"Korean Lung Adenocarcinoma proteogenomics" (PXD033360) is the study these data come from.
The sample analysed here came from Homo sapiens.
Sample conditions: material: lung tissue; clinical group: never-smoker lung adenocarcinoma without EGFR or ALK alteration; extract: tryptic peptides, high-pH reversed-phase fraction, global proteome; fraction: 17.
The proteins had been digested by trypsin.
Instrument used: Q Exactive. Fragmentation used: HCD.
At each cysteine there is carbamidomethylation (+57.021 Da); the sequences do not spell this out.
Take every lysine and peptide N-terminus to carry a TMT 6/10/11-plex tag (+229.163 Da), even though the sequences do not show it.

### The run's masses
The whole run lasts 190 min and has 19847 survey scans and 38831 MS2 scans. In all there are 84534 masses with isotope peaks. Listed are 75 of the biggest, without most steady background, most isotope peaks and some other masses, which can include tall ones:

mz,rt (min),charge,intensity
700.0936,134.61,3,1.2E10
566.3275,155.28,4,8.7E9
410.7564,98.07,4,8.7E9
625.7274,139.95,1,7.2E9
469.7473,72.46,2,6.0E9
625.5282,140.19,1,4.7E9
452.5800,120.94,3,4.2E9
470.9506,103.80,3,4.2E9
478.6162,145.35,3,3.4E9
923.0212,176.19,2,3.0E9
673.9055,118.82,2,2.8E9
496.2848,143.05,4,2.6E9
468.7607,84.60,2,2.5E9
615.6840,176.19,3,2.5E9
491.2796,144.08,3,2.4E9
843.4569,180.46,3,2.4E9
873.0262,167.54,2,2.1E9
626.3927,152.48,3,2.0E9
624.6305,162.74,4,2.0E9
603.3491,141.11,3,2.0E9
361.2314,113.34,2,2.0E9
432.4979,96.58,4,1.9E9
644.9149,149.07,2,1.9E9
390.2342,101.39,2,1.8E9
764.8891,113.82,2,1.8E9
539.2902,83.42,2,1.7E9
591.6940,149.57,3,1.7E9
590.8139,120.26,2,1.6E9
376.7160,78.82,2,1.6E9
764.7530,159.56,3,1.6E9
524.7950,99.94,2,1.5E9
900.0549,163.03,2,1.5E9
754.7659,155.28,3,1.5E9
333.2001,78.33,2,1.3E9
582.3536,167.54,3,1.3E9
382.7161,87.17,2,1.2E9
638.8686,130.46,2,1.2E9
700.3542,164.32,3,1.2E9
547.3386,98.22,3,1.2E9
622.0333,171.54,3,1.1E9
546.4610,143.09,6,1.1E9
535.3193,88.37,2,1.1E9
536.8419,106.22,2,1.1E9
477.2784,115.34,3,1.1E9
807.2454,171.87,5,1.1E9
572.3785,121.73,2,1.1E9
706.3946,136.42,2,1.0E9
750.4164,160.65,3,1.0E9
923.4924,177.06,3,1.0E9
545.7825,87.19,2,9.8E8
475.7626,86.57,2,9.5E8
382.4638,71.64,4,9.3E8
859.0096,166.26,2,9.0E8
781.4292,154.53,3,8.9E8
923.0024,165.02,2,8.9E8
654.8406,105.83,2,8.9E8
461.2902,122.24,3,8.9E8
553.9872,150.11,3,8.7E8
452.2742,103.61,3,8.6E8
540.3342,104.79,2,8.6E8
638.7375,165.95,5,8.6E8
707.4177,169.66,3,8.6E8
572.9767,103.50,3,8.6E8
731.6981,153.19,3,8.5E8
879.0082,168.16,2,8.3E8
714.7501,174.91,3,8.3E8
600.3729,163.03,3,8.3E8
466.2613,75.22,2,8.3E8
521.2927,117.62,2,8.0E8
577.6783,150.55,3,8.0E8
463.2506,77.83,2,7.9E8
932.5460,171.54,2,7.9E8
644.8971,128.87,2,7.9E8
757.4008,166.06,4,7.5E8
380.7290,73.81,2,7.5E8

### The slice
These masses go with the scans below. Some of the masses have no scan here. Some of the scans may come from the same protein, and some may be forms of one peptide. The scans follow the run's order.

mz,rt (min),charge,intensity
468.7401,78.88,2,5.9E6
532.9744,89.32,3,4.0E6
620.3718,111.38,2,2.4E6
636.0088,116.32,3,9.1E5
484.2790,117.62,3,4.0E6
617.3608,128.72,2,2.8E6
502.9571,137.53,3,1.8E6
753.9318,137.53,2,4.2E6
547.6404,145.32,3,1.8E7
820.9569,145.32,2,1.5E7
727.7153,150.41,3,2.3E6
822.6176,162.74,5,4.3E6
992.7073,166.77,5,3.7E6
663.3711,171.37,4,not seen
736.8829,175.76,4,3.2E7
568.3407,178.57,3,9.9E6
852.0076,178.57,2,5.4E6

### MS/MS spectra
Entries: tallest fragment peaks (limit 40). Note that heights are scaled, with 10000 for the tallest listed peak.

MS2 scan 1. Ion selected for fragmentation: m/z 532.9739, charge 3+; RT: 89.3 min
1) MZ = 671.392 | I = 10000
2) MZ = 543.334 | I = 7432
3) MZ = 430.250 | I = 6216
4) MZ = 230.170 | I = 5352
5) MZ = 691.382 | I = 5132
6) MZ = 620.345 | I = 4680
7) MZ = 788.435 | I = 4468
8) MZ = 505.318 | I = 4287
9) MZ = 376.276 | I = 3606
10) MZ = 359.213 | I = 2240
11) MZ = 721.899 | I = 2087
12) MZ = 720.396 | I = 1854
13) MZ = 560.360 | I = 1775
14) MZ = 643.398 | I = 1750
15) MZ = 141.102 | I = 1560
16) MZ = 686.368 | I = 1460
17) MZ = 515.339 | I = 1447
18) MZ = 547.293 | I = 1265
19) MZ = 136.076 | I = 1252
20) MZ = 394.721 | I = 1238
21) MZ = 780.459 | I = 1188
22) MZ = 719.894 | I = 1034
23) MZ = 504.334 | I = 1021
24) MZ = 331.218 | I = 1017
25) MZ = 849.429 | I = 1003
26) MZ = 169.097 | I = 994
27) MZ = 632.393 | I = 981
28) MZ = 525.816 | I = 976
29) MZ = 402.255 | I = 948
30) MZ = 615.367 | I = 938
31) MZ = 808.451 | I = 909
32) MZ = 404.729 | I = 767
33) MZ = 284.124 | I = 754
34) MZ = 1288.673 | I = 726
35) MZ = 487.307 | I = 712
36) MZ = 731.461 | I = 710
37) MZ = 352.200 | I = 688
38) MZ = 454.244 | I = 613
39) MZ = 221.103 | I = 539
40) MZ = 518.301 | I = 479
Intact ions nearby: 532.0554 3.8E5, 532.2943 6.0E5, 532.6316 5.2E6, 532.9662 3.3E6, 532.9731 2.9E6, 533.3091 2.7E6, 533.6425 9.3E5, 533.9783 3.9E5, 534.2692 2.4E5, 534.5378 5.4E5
Labelled peaks: 376.276: y1 +K; 504.334: y2 +Q; 632.393: y3 +Q; 731.461: y4 +V; 525.816: y6 2+ +RY; 331.218: b1 +T; 547.293: b3 +TD; 352.200: b4 2+ +R; 487.307: y2-NH3; 615.367: y3-NH3; 686.368: b4-NH3; 849.429: b5-NH3; 136.076: imm Y; 230.170: cleaved tag
Candidates, best first:
1. TTDRYVQQK (99%)
Source protein: Metastasis-associated protein MTA1 (MTA1, Q13330) (or a close relative)
Probable second peptide in the scan: EAIQHPADEK, charge 3, m/z 532.63; its peaks: 430.250: b2; 505.318: y2; 543.334: b3; 620.345: y3; 671.392: b4; 691.382: y4; 788.435: y5; 808.451: b5

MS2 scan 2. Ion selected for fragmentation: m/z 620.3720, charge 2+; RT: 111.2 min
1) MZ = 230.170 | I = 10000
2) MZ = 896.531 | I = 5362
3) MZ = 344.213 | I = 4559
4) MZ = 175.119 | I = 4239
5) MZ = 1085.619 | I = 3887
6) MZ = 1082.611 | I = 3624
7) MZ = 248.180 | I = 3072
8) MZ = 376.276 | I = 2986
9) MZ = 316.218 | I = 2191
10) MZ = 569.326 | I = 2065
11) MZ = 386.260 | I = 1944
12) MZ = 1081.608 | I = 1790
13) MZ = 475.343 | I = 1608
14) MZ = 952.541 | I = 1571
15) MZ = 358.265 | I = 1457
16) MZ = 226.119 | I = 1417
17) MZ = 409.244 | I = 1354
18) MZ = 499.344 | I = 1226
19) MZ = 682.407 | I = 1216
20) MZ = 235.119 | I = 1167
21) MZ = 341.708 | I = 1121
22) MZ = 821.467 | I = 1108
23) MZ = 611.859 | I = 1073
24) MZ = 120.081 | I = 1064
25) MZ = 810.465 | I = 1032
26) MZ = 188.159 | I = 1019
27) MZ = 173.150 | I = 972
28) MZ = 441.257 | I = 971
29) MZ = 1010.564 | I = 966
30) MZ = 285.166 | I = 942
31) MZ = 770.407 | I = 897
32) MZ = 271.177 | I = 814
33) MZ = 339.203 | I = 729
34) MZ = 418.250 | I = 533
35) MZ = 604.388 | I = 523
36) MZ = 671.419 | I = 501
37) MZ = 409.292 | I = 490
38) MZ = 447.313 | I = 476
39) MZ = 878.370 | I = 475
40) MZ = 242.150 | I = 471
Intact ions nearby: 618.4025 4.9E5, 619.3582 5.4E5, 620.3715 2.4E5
Labelled peaks: 175.119: y1 +R; 671.419: y6; 896.531: y8 +PQ; 344.213: b1 +N; 569.326: b3 +PQ; 682.407: b4 +L; 810.465: b5 +Q; 952.541: b7 +AA; 271.177: y2-NH3; 316.218: a1; 611.859: parent-NH3 2+; 339.203: PQL internal; 230.170: cleaved tag
Candidates, best first:
1. NPQLQAAIR (99%)
Source protein: 2-(3-amino-3-carboxypropyl)histidine synthase subunit 1 (DPH1, Q9BZG8)

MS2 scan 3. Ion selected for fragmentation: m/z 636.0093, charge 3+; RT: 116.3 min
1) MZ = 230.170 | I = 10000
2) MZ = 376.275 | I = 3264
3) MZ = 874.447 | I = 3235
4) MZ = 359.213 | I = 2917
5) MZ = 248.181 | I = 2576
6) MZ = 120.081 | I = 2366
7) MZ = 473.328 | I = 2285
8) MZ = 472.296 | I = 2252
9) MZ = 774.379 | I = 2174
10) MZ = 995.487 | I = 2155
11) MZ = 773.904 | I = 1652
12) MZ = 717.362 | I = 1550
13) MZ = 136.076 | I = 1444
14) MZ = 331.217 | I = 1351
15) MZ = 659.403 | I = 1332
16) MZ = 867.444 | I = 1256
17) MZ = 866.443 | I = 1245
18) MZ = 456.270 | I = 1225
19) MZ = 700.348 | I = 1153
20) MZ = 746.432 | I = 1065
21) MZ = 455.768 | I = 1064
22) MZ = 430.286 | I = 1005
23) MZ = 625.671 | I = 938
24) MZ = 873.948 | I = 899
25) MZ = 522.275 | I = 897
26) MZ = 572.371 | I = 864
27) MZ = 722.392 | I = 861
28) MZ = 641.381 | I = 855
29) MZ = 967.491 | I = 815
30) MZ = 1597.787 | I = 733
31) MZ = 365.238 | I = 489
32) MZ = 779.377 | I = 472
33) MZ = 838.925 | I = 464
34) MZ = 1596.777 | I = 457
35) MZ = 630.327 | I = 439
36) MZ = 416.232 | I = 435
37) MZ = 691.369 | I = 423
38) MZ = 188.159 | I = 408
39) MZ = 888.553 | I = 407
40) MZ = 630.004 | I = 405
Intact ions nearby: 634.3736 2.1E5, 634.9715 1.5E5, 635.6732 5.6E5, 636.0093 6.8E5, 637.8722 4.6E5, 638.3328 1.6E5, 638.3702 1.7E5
Labelled peaks: 376.275: y1 +K; 455.768: y6 2+; 717.362: y11 2+; 773.904: y12 2+ +L; 359.213: b1 +E; 472.296: b2 +L; 722.392: b4 +YS; 866.443: b6 +SG; 995.487: b7 +E; 572.371: y3-NH3; 659.403: y4-NH3; 746.432: y5-NH3; 331.217: a1; 967.491: a7; 630.004: parent-NH3 3+; 120.081: imm F; 136.076: imm Y; 230.170: cleaved tag; 456.270: y6 2+ isotope; 867.444: b6 isotope
Candidates, best first:
1. ELYSSGEFSSGRK as its M+1 isotope (99%)
Source protein: Integrator complex subunit 4 (INTS4, Q96HW7)

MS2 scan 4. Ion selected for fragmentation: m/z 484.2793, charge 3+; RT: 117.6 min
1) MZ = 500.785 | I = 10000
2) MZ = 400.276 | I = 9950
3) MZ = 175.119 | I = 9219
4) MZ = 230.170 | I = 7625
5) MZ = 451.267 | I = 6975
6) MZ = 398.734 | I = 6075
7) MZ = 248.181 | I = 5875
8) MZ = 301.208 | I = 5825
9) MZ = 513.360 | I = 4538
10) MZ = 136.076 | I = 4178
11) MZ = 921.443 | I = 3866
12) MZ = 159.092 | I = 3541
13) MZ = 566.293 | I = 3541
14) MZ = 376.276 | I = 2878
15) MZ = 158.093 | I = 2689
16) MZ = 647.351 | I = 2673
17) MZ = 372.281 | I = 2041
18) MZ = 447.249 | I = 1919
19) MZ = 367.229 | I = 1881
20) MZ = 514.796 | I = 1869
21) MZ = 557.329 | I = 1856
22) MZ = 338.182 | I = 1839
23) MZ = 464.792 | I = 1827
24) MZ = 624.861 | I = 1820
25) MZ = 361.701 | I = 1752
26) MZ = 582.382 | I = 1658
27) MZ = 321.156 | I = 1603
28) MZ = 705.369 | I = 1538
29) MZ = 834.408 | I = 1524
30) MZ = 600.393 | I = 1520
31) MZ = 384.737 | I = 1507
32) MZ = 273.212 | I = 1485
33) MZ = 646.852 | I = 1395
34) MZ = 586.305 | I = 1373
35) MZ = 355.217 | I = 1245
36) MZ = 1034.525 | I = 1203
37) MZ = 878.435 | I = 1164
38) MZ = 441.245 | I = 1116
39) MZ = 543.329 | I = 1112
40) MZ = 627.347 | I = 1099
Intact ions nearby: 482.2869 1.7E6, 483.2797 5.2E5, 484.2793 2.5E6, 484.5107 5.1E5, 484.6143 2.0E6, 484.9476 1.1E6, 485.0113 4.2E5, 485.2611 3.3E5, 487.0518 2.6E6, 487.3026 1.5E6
Labelled peaks: 175.119: y1 +R; 338.182: y2 +Y; 451.267: y3 +L; 566.293: y4 +D; 361.701: y5 2+ +R; 301.208: b1 +A; 400.276: b2 +V; 513.360: b3 +L; 600.393: b4 +S; 500.785: b7 2+ +ERD; 557.329: b8 2+ +L; 158.093: y1-NH3; 321.156: y2-NH3; 705.369: y5-NH3; 834.408: y6-NH3; 921.443: y7-NH3; 1034.525: y8-NH3; 582.382: b4-H2O; 273.212: a1; 372.281: a2; 136.076: imm Y; 230.170: cleaved tag
Candidates, best first:
1. AVLSERDLYR (99%)
Source protein: A-kinase anchor protein 8-like (AKAP8L, Q9ULX6)

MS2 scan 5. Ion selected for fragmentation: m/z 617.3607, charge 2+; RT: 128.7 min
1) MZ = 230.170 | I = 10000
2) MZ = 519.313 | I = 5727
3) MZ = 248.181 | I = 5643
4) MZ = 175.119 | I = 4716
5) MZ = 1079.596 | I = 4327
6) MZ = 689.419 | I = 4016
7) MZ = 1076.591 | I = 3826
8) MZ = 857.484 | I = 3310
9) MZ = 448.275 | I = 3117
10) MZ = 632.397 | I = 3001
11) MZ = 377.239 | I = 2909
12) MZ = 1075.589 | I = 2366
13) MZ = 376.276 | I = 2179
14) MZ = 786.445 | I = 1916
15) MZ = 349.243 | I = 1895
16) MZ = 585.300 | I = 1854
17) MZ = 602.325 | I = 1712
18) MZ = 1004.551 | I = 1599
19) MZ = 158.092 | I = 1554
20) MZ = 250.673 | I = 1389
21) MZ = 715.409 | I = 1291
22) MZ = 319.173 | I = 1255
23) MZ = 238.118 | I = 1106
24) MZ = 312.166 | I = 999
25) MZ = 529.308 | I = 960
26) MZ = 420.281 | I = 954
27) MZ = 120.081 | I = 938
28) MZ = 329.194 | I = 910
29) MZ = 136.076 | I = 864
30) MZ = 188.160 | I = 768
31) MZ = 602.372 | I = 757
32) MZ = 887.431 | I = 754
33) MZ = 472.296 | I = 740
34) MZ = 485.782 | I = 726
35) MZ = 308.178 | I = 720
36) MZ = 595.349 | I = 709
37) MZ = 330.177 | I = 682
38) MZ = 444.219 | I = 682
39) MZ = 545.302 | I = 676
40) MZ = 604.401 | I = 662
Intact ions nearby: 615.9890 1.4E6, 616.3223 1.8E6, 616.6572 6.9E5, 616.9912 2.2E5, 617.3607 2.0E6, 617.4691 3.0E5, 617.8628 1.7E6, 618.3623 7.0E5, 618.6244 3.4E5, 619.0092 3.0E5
Labelled peaks: 175.119: y1 +R; 545.302: y5; 602.325: y6 +G; 715.409: y7 +I; 786.445: y8 +A; 857.484: y9 +A; 377.239: b1 +F; 448.275: b2 +A; 519.313: b3 +A; 632.397: b4 +I; 689.419: b5 +G; 158.092: y1-NH3; 329.194: y3-H2O; 330.177: y3-NH3; 585.300: y6-NH3; 349.243: a1; 420.281: a2; 604.401: a4; 120.081: imm F; 230.170: cleaved tag
Candidates, best first:
1. FAAIGPTTAR (99%)
Source protein: Uroporphyrinogen-III synthase (Mgu, P10746)

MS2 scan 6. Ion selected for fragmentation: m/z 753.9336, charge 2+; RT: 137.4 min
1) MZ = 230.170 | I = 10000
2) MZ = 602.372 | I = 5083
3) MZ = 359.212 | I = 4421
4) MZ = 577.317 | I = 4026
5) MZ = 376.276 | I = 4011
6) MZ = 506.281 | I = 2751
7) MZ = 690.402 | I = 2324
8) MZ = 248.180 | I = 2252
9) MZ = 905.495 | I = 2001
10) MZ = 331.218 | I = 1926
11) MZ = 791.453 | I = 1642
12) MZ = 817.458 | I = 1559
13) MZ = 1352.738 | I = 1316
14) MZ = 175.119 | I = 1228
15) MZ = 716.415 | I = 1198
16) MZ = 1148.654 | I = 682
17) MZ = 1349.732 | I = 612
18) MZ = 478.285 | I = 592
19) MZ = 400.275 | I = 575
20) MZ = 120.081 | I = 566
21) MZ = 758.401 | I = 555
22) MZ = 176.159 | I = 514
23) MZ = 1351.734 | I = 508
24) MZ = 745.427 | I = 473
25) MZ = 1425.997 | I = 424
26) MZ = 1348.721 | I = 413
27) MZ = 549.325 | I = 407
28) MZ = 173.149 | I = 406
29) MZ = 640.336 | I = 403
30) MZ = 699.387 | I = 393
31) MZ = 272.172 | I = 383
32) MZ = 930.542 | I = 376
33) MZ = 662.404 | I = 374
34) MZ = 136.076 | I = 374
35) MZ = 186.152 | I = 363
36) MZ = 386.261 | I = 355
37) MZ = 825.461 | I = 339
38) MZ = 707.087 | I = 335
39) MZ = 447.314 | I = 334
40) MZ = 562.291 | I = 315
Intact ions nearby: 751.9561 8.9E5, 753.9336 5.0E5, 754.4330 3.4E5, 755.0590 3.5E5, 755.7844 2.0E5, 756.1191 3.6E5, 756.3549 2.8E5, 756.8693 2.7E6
Labelled peaks: 376.276: y1 +K; 602.372: y3 +PE; 716.415: y4 +N; 817.458: y5 +T; 930.542: y6 +L; 1148.654: y8 +FA; 359.212: b1 +E; 506.281: b2 +F; 577.317: b3 +A; 690.402: b4 +L; 791.453: b5 +T; 905.495: b6 +N; 699.387: y4-NH3; 331.218: a1; 478.285: a2; 549.325: a3; 662.404: a4; 745.427: parent-NH3 2+; 120.081: imm F; 230.170: cleaved tag
Candidates, best first:
1. EFALTNPEK (99%)
Source protein: Nucleotide exchange factor SIL1 (SIL1, Q9H173)

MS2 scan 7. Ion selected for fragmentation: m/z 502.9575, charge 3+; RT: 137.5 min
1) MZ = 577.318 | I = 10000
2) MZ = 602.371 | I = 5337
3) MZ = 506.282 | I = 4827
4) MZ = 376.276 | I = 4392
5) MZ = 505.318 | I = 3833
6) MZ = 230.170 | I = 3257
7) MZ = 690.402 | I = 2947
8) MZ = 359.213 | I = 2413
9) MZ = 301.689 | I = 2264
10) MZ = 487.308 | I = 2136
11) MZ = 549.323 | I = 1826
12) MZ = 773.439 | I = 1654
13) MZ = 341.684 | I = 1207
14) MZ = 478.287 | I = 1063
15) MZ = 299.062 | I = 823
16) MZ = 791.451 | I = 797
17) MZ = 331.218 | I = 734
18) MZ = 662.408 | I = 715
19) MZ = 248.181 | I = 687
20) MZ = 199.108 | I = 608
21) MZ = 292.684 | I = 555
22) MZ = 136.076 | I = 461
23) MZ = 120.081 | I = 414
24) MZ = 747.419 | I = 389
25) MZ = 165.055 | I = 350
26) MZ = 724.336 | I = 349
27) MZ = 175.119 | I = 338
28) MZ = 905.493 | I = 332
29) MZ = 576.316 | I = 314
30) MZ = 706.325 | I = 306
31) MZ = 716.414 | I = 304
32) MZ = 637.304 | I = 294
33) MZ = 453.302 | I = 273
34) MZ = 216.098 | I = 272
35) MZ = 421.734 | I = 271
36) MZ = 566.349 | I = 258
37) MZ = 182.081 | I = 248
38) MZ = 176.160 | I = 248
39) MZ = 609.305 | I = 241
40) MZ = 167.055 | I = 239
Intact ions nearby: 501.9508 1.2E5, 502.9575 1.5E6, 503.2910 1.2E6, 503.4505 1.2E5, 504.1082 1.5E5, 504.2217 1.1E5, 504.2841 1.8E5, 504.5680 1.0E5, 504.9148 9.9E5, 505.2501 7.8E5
Same neutral mass as scan 6, at another charge and at about the same time. The peaks in common include that scan's b2, b3, b4, b5, b6, y1, y3 and y4.
Labelled peaks: 376.276: y1 +K; 505.318: y2 +E; 602.371: y3 +P; 301.689: y3 2+; 716.414: y4 +N; 359.213: b1 +E; 506.282: b2 +F; 577.318: b3 +A; 690.402: b4 +L; 791.451: b5 +T; 905.493: b6 +N; 487.308: y2-H2O; 292.684: y3-H2O 2+; 773.439: b5-H2O; 331.218: a1; 478.287: a2; 549.323: a3; 662.408: a4; 216.098: TN internal; 120.081: imm F; 230.170: cleaved tag
Candidates, best first:
1. EFALTNPEK (99%)
Source protein: Nucleotide exchange factor SIL1 (SIL1, Q9H173)

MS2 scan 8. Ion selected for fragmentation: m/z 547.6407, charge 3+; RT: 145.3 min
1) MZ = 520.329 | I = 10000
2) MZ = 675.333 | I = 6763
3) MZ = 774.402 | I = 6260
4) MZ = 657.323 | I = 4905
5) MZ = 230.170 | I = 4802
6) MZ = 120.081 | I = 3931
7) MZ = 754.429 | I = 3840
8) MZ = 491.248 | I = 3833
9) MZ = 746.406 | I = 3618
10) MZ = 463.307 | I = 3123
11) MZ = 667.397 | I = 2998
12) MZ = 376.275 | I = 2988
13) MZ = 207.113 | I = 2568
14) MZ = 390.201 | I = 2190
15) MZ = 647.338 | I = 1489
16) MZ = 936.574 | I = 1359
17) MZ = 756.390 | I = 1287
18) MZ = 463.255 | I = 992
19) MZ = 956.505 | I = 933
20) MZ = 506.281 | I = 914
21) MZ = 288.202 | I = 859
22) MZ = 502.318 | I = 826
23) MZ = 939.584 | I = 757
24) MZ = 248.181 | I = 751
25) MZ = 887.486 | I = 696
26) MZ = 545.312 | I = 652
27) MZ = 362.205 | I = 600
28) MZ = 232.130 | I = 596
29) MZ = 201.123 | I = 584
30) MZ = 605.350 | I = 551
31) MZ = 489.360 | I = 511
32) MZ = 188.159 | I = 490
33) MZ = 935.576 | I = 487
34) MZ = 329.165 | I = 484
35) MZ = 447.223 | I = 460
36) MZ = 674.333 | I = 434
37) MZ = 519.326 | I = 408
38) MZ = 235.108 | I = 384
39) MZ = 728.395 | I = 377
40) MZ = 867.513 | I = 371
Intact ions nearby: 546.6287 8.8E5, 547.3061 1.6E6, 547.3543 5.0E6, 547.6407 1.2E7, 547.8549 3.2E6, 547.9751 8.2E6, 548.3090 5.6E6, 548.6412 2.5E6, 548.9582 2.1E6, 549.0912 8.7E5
Labelled peaks: 376.275: y1 +K; 463.307: y2 +S; 520.329: y3 +G; 667.397: y4 +F; 754.429: y5 +S; 867.513: y6 +I; 390.201: b1 +C; 491.248: b2 +T; 675.333: b4 +PS; 774.402: b5 +V; 887.486: b6 +I; 502.318: y3-H2O; 657.323: b4-H2O; 756.390: b5-H2O; 956.505: b7-H2O; 362.205: a1; 463.255: a2; 647.338: a4; 746.406: a5; 201.123: IS internal; 207.113: SF-CO internal; 235.108: SF internal; 120.081: imm F; 230.170: cleaved tag
Candidates, best first:
1. CTPSVISFGSK (99%)
Source protein: Heat shock protein 105 kDa (HSPH1, Q92598)

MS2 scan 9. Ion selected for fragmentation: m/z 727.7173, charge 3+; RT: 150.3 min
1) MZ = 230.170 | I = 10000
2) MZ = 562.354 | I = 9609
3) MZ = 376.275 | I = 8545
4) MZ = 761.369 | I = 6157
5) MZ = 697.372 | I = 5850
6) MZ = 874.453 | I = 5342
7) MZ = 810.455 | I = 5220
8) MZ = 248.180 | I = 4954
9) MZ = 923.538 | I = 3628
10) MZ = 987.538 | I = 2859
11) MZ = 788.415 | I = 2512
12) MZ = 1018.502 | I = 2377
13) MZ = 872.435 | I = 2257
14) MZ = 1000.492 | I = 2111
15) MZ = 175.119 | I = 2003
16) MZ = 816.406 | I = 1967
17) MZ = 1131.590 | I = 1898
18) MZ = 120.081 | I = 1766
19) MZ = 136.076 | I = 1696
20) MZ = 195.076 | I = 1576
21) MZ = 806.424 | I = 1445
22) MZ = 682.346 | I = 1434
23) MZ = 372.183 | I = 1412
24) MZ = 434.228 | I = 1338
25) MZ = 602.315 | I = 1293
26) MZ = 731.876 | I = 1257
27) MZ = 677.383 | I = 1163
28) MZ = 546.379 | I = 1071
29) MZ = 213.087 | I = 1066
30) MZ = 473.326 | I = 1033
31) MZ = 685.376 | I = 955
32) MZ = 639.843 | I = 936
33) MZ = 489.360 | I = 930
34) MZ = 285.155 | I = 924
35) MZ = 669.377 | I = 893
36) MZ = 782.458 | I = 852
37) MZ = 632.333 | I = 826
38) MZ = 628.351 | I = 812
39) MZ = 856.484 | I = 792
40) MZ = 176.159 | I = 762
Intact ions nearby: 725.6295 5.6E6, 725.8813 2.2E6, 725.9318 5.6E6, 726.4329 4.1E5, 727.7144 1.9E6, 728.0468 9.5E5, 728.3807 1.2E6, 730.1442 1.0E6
Labelled peaks: none made
Candidates, best first: no confident match

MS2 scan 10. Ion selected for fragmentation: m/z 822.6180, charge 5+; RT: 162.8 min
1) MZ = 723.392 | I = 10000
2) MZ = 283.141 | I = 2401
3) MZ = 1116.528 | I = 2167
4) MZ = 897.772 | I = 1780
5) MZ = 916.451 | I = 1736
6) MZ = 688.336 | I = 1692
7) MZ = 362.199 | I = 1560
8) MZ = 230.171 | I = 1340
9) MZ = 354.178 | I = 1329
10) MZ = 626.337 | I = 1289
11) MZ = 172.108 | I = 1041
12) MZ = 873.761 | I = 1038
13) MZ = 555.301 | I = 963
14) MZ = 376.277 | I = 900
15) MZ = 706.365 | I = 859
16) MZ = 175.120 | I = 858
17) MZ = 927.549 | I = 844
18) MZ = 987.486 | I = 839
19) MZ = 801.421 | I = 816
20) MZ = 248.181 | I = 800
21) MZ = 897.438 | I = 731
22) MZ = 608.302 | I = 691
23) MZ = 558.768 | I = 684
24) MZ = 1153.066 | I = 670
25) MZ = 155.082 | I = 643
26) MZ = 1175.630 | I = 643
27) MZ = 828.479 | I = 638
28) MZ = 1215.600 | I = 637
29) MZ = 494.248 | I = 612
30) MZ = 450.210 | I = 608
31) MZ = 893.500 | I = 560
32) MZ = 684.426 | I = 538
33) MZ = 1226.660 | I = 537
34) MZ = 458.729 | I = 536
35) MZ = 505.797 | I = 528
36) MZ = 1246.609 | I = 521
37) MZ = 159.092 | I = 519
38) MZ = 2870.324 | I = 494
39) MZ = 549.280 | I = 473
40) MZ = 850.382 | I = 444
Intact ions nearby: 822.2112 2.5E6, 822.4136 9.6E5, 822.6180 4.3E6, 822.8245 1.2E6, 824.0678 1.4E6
Labelled peaks: 175.120: y1 +R; 555.301: y5; 626.337: y6 +A; 723.392: y7 +P; 362.199: y7 2+; 893.500: y9 +AV; 1175.630: y12 +PGQ; 688.336: b4; 801.421: b5 +L; 916.451: b6 +D; 987.486: b7 +A; 1116.528: b8 +E; 1215.600: b9 +V; 1153.066: b18 2+; 873.761: b20 3+ +WQ; 897.438: b21 3+ +A; 706.365: y7-NH3; 155.082: PG internal; 283.141: QPG internal; 354.178: PGQA internal; 450.210: PAGSH internal; 549.280: PAGSHV internal; 159.092: imm W; 230.171: cleaved tag; 897.772: b21 3+ isotope
Candidates, best first:
1. AEEELDAEVLEVFHPTHEWQALQPGQAVPAGSHVR as its M+3 isotope (85%)
Source protein: Nucleotide exchange factor SIL1 (SIL1, Q9H173)

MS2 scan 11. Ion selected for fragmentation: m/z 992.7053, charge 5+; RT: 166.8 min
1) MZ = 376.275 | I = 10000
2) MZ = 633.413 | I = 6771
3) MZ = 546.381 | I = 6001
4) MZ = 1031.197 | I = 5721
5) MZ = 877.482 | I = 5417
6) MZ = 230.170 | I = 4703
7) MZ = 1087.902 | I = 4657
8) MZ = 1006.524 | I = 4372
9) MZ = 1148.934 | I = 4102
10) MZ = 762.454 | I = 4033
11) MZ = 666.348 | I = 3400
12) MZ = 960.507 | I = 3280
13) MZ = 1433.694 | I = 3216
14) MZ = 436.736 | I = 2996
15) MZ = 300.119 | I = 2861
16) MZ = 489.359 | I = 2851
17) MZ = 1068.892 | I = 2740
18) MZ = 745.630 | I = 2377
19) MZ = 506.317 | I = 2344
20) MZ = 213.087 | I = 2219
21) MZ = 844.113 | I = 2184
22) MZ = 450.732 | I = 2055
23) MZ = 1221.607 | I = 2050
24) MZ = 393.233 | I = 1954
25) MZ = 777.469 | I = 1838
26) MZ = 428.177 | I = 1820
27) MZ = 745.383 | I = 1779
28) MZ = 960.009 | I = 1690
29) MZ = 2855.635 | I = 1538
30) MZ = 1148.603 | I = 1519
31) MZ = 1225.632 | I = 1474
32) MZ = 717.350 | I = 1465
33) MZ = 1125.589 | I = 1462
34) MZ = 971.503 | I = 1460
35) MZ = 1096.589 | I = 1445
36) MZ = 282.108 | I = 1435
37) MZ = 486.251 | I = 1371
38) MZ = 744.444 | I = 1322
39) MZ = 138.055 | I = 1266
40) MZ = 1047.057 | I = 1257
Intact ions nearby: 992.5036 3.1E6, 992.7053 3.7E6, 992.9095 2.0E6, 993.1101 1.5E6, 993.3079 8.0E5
Labelled peaks: 376.275: y1 +K; 489.359: y2 +I; 546.381: y3 +G; 633.413: y4 +S; 762.454: y5 +E; 877.482: y6 +D; 1006.524: y7 +E; 1221.607: y9 +SQ; 1433.694: y11 +PD; 717.350: y11 2+; 393.233: b1 +Y; 506.317: b2 +I; 666.348: b3 +C; 450.732: b5 2+ +PH; 971.503: b6 +A; 486.251: b6 2+; 1047.057: b16 2+; 1096.589: b17 2+ +V; 744.444: y5-H2O; 745.383: b4-H2O; 213.087: PD internal; 282.108: SPD-H2O internal; 300.119: SPD internal; 428.177: PDSQ internal; 230.170: cleaved tag
Candidates, best first:
1. YICPHAPVRPVTLNMNVAM[+15.9949]PSWFDIIGLSPDSQEDESGIK as its M+1 isotope (70%)
2. YICPHAPVRPVTLNMNVAMP[+15.9949]SWFDIIGLSPDSQEDESGIK as its M+1 isotope (15%)
3. YICPHAPVRPVTLNMNVAMPSW[+15.9949]FDIIGLSPDSQEDESGIK as its M+1 isotope (5%)
The doubt is over which residue is modified.
Source protein: Acyl-protein thioesterase 1 (LYPLA1, O75608)

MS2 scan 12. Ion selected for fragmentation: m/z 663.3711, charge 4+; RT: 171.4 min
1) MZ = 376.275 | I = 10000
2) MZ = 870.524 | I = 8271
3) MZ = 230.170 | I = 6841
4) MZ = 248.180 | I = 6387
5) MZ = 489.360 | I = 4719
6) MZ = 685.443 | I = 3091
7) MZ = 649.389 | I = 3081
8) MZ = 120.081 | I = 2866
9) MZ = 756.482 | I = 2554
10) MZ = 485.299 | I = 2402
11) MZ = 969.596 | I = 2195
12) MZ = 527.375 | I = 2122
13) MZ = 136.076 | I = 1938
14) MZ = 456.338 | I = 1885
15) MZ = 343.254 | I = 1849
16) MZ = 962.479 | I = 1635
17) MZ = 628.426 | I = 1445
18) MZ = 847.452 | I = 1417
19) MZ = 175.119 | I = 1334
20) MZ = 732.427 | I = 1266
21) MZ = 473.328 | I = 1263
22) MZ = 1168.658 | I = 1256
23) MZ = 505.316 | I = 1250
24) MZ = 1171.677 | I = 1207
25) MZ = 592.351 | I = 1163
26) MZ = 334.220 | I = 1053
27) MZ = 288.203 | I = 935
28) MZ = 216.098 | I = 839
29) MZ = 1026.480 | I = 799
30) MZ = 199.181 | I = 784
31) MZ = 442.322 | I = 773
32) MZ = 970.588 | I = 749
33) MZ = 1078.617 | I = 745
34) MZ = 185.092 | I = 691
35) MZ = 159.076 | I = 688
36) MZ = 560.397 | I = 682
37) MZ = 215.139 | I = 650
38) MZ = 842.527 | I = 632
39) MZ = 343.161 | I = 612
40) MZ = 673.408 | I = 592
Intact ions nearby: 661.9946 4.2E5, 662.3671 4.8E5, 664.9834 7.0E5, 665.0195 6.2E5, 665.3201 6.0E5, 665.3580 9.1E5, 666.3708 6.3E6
Labelled peaks: 376.275: y1 +K; 489.360: y2 +L; 649.389: y3 +C; 1026.480: y6 +DDM[+15.9949]; 343.254: b1 +I; 456.338: b2 +L; 527.375: b3 +A; 628.426: b4 +T; 685.443: b5 +G; 756.482: b6 +A; 870.524: b7 +N; 969.596: b8 +V; 732.427: y4-CH4SO; 847.452: y5-CH4SO; 962.479: y6-CH4SO; 842.527: a7; 159.076: TG internal; 215.139: LT internal; 216.098: TGG internal; 343.161: GGID internal; 230.170: cleaved tag
Candidates, best first:
1. ILATGANVILTTGGIDDM[+15.9949]CLK (99%)
Source protein: T-complex protein 1 subunit alpha (TCP1, P17987)

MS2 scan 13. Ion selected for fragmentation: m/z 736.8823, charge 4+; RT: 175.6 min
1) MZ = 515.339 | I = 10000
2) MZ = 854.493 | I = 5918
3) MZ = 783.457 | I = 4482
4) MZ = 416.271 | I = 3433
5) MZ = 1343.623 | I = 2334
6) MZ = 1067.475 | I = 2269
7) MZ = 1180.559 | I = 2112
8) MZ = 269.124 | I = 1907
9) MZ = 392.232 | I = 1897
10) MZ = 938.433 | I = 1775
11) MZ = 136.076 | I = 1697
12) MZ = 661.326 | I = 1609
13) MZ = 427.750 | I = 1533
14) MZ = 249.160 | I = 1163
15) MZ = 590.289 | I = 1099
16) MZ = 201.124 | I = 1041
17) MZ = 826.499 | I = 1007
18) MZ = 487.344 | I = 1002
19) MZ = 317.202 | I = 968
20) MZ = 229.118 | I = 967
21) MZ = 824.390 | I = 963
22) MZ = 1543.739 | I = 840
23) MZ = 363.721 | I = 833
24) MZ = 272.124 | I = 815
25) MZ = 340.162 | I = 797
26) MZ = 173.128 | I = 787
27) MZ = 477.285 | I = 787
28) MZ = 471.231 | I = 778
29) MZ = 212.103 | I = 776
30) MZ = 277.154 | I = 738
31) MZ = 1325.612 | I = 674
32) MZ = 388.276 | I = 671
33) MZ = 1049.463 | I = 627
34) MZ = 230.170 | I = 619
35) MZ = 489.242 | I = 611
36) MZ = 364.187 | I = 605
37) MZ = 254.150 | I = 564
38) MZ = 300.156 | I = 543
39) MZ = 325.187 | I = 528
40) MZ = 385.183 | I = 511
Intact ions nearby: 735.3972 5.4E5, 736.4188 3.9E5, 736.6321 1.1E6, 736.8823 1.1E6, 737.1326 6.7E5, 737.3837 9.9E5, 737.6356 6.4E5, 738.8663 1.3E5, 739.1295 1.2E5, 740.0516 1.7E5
Labelled peaks: 317.202: b1 +S; 416.271: b2 +V; 515.339: b3 +V; 783.457: b7; 854.493: b8 +A; 489.242: y5-CH4SO; 590.289: y6-CH4SO; 661.326: y7-CH4SO; 824.390: y8-CH4SO; 938.433: y9-CH4SO; 1067.475: y10-CH4SO; 1180.559: y11-CH4SO; 1343.623: y12-CH4SO; 1543.739: y14-CH4SO; 388.276: a2; 487.344: a3; 826.499: a8; 173.128: LS-CO internal; 201.124: LS internal; 212.103: PGG internal; 229.118: VE internal; 249.160: IY-CO internal; 254.150: VPG internal; 269.124: PGGG internal; 272.124: EAA internal; 277.154: IY internal; 300.156: AVE internal; 340.162: PGGGA internal; 364.187: SIY internal; 136.076: imm Y; 230.170: cleaved tag
Candidates, best first:
1. SVVPGGGAVEAALSIYLENYATSM[+15.9949]GSR (60%)
Source protein: T-complex protein 1 subunit alpha (TCP1, P17987), if the peptide is right

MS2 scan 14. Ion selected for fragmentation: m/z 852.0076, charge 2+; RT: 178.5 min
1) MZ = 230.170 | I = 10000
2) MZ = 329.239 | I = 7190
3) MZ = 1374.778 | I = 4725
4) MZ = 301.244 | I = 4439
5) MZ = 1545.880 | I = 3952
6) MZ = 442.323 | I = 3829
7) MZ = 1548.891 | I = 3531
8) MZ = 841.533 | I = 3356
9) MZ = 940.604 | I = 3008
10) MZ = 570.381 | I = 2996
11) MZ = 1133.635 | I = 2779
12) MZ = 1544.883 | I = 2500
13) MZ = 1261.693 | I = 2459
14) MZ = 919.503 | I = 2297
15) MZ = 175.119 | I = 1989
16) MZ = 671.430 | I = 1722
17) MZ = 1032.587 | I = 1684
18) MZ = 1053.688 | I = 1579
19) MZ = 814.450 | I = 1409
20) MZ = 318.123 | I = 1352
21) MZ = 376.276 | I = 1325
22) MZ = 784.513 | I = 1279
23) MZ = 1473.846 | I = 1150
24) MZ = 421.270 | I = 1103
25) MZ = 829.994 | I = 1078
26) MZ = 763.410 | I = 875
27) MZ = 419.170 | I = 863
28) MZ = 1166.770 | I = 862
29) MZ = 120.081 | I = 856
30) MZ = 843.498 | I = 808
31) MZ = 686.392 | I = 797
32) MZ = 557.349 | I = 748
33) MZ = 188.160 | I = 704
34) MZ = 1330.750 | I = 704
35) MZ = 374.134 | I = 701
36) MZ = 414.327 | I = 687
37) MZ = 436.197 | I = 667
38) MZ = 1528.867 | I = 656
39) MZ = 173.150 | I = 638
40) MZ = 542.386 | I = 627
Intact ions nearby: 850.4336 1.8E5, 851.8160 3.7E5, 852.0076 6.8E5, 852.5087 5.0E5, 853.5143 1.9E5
Labelled peaks: 175.119: y1 +R; 436.197: y3 +TC; 763.410: y6 +LLT; 919.503: y8 +GV; 1032.587: y9 +L; 1133.635: y10 +T; 1261.693: y11 +Q; 1374.778: y12 +L; 329.239: b1 +V; 442.323: b2 +L; 570.381: b3 +Q; 671.430: b4 +T; 784.513: b5 +L; 841.533: b6 +G; 940.604: b7 +V; 1053.688: b8 +L; 1166.770: b9 +L; 318.123: y2-NH3; 419.170: y3-NH3; 301.244: a1; 414.327: a2; 542.386: a3; 843.498: parent-NH3 2+; 230.170: cleaved tag
Candidates, best first:
1. VLQTLGVLLTTCR (99%)
Source protein: Nucleotide exchange factor SIL1 (SIL1, Q9H173)

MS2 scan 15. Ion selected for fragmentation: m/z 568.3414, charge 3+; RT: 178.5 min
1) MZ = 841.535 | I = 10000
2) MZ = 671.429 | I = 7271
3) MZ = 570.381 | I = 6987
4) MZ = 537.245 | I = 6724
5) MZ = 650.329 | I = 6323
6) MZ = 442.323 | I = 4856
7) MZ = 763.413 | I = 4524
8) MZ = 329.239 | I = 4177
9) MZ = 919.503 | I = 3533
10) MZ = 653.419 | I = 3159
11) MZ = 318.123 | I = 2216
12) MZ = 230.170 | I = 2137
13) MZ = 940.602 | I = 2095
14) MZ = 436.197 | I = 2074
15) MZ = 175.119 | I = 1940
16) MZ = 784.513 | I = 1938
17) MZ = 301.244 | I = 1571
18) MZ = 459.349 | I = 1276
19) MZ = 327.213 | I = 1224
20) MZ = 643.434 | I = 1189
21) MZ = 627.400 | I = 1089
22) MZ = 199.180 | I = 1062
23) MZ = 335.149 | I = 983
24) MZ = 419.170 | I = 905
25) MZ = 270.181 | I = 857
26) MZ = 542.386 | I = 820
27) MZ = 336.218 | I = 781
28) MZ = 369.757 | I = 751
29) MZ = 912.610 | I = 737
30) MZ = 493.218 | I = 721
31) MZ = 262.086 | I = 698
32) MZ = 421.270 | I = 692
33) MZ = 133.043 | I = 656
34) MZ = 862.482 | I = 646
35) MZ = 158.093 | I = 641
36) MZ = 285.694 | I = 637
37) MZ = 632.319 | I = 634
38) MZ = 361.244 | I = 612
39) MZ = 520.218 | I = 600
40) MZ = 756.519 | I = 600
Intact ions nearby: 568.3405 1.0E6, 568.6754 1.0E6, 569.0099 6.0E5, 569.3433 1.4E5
The same neutral mass as scan 14, at another charge and at about the same time. Recurring here: that scan's b4, b5, b6, b7, y1, y3, y6 and y8.
Labelled peaks: 175.119: y1 +R; 335.149: y2 +C; 436.197: y3 +T; 537.245: y4 +T; 650.329: y5 +L; 763.413: y6 +L; 862.482: y7 +V; 919.503: y8 +G; 329.239: b1 +V; 442.323: b2 +L; 570.381: b3 +Q; 671.429: b4 +T; 784.513: b5 +L; 841.535: b6 +G; 940.602: b7 +V; 158.093: y1-NH3; 318.123: y2-NH3; 419.170: y3-NH3; 520.218: y4-NH3; 632.319: y5-H2O; 653.419: b4-H2O; 301.244: a1; 542.386: a3; 643.434: a4; 756.519: a5; 912.610: a7; 262.086: TC internal; 270.181: LGV internal; 133.043: imm C(cam); 230.170: cleaved tag
Candidates, best first:
1. VLQTLGVLLTTCR (99%)
Source protein: Nucleotide exchange factor SIL1 (SIL1, Q9H173)

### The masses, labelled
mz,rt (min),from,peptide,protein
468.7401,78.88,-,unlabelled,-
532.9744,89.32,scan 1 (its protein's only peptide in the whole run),TTDRYVQQK,MTA1 (or a close relative) (rests on one peptide)
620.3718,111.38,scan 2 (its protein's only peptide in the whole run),NPQLQAAIR,DPH1 (rests on one peptide)
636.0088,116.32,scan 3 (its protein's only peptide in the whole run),ELYSSGEFSSGRK as its M+1 isotope,INTS4 (rests on one peptide)
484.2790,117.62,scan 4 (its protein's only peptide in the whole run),AVLSERDLYR,AKAP8L (rests on one peptide)
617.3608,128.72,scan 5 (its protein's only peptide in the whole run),FAAIGPTTAR,Mgu (rests on one peptide)
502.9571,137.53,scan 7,EFALTNPEK,SIL1
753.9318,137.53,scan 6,EFALTNPEK,SIL1
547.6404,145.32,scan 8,CTPSVISFGSK,HSPH1
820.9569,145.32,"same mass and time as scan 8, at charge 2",CTPSVISFGSK,HSPH1
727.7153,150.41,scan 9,unlabelled,-
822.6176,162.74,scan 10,AEEELDAEVLEVFHPTHEWQALQPGQAVPAGSHVR as its M+3 isotope,SIL1
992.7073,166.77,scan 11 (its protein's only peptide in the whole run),YICPHAPVRPVTLNMNVAM[+15.9949]PSWFDIIGLSPDSQEDESGIK as its M+1 isotope (site uncertain),LYPLA1 (rests on one peptide)
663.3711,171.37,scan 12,ILATGANVILTTGGIDDM[+15.9949]CLK,TCP1
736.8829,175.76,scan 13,SVVPGGGAVEAALSIYLENYATSM[+15.9949]GSR (uncertain),"TCP1, if the peptide is right"
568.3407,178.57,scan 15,VLQTLGVLLTTCR,SIL1
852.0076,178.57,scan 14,VLQTLGVLLTTCR,SIL1

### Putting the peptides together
- Scans 6, 7, 10, 14 and 15: 3 peptides of Nucleotide exchange factor SIL1 (SIL1, Q9H173). These scans cover residues 37-45, 58-92 and 397-409 of its 461 residues.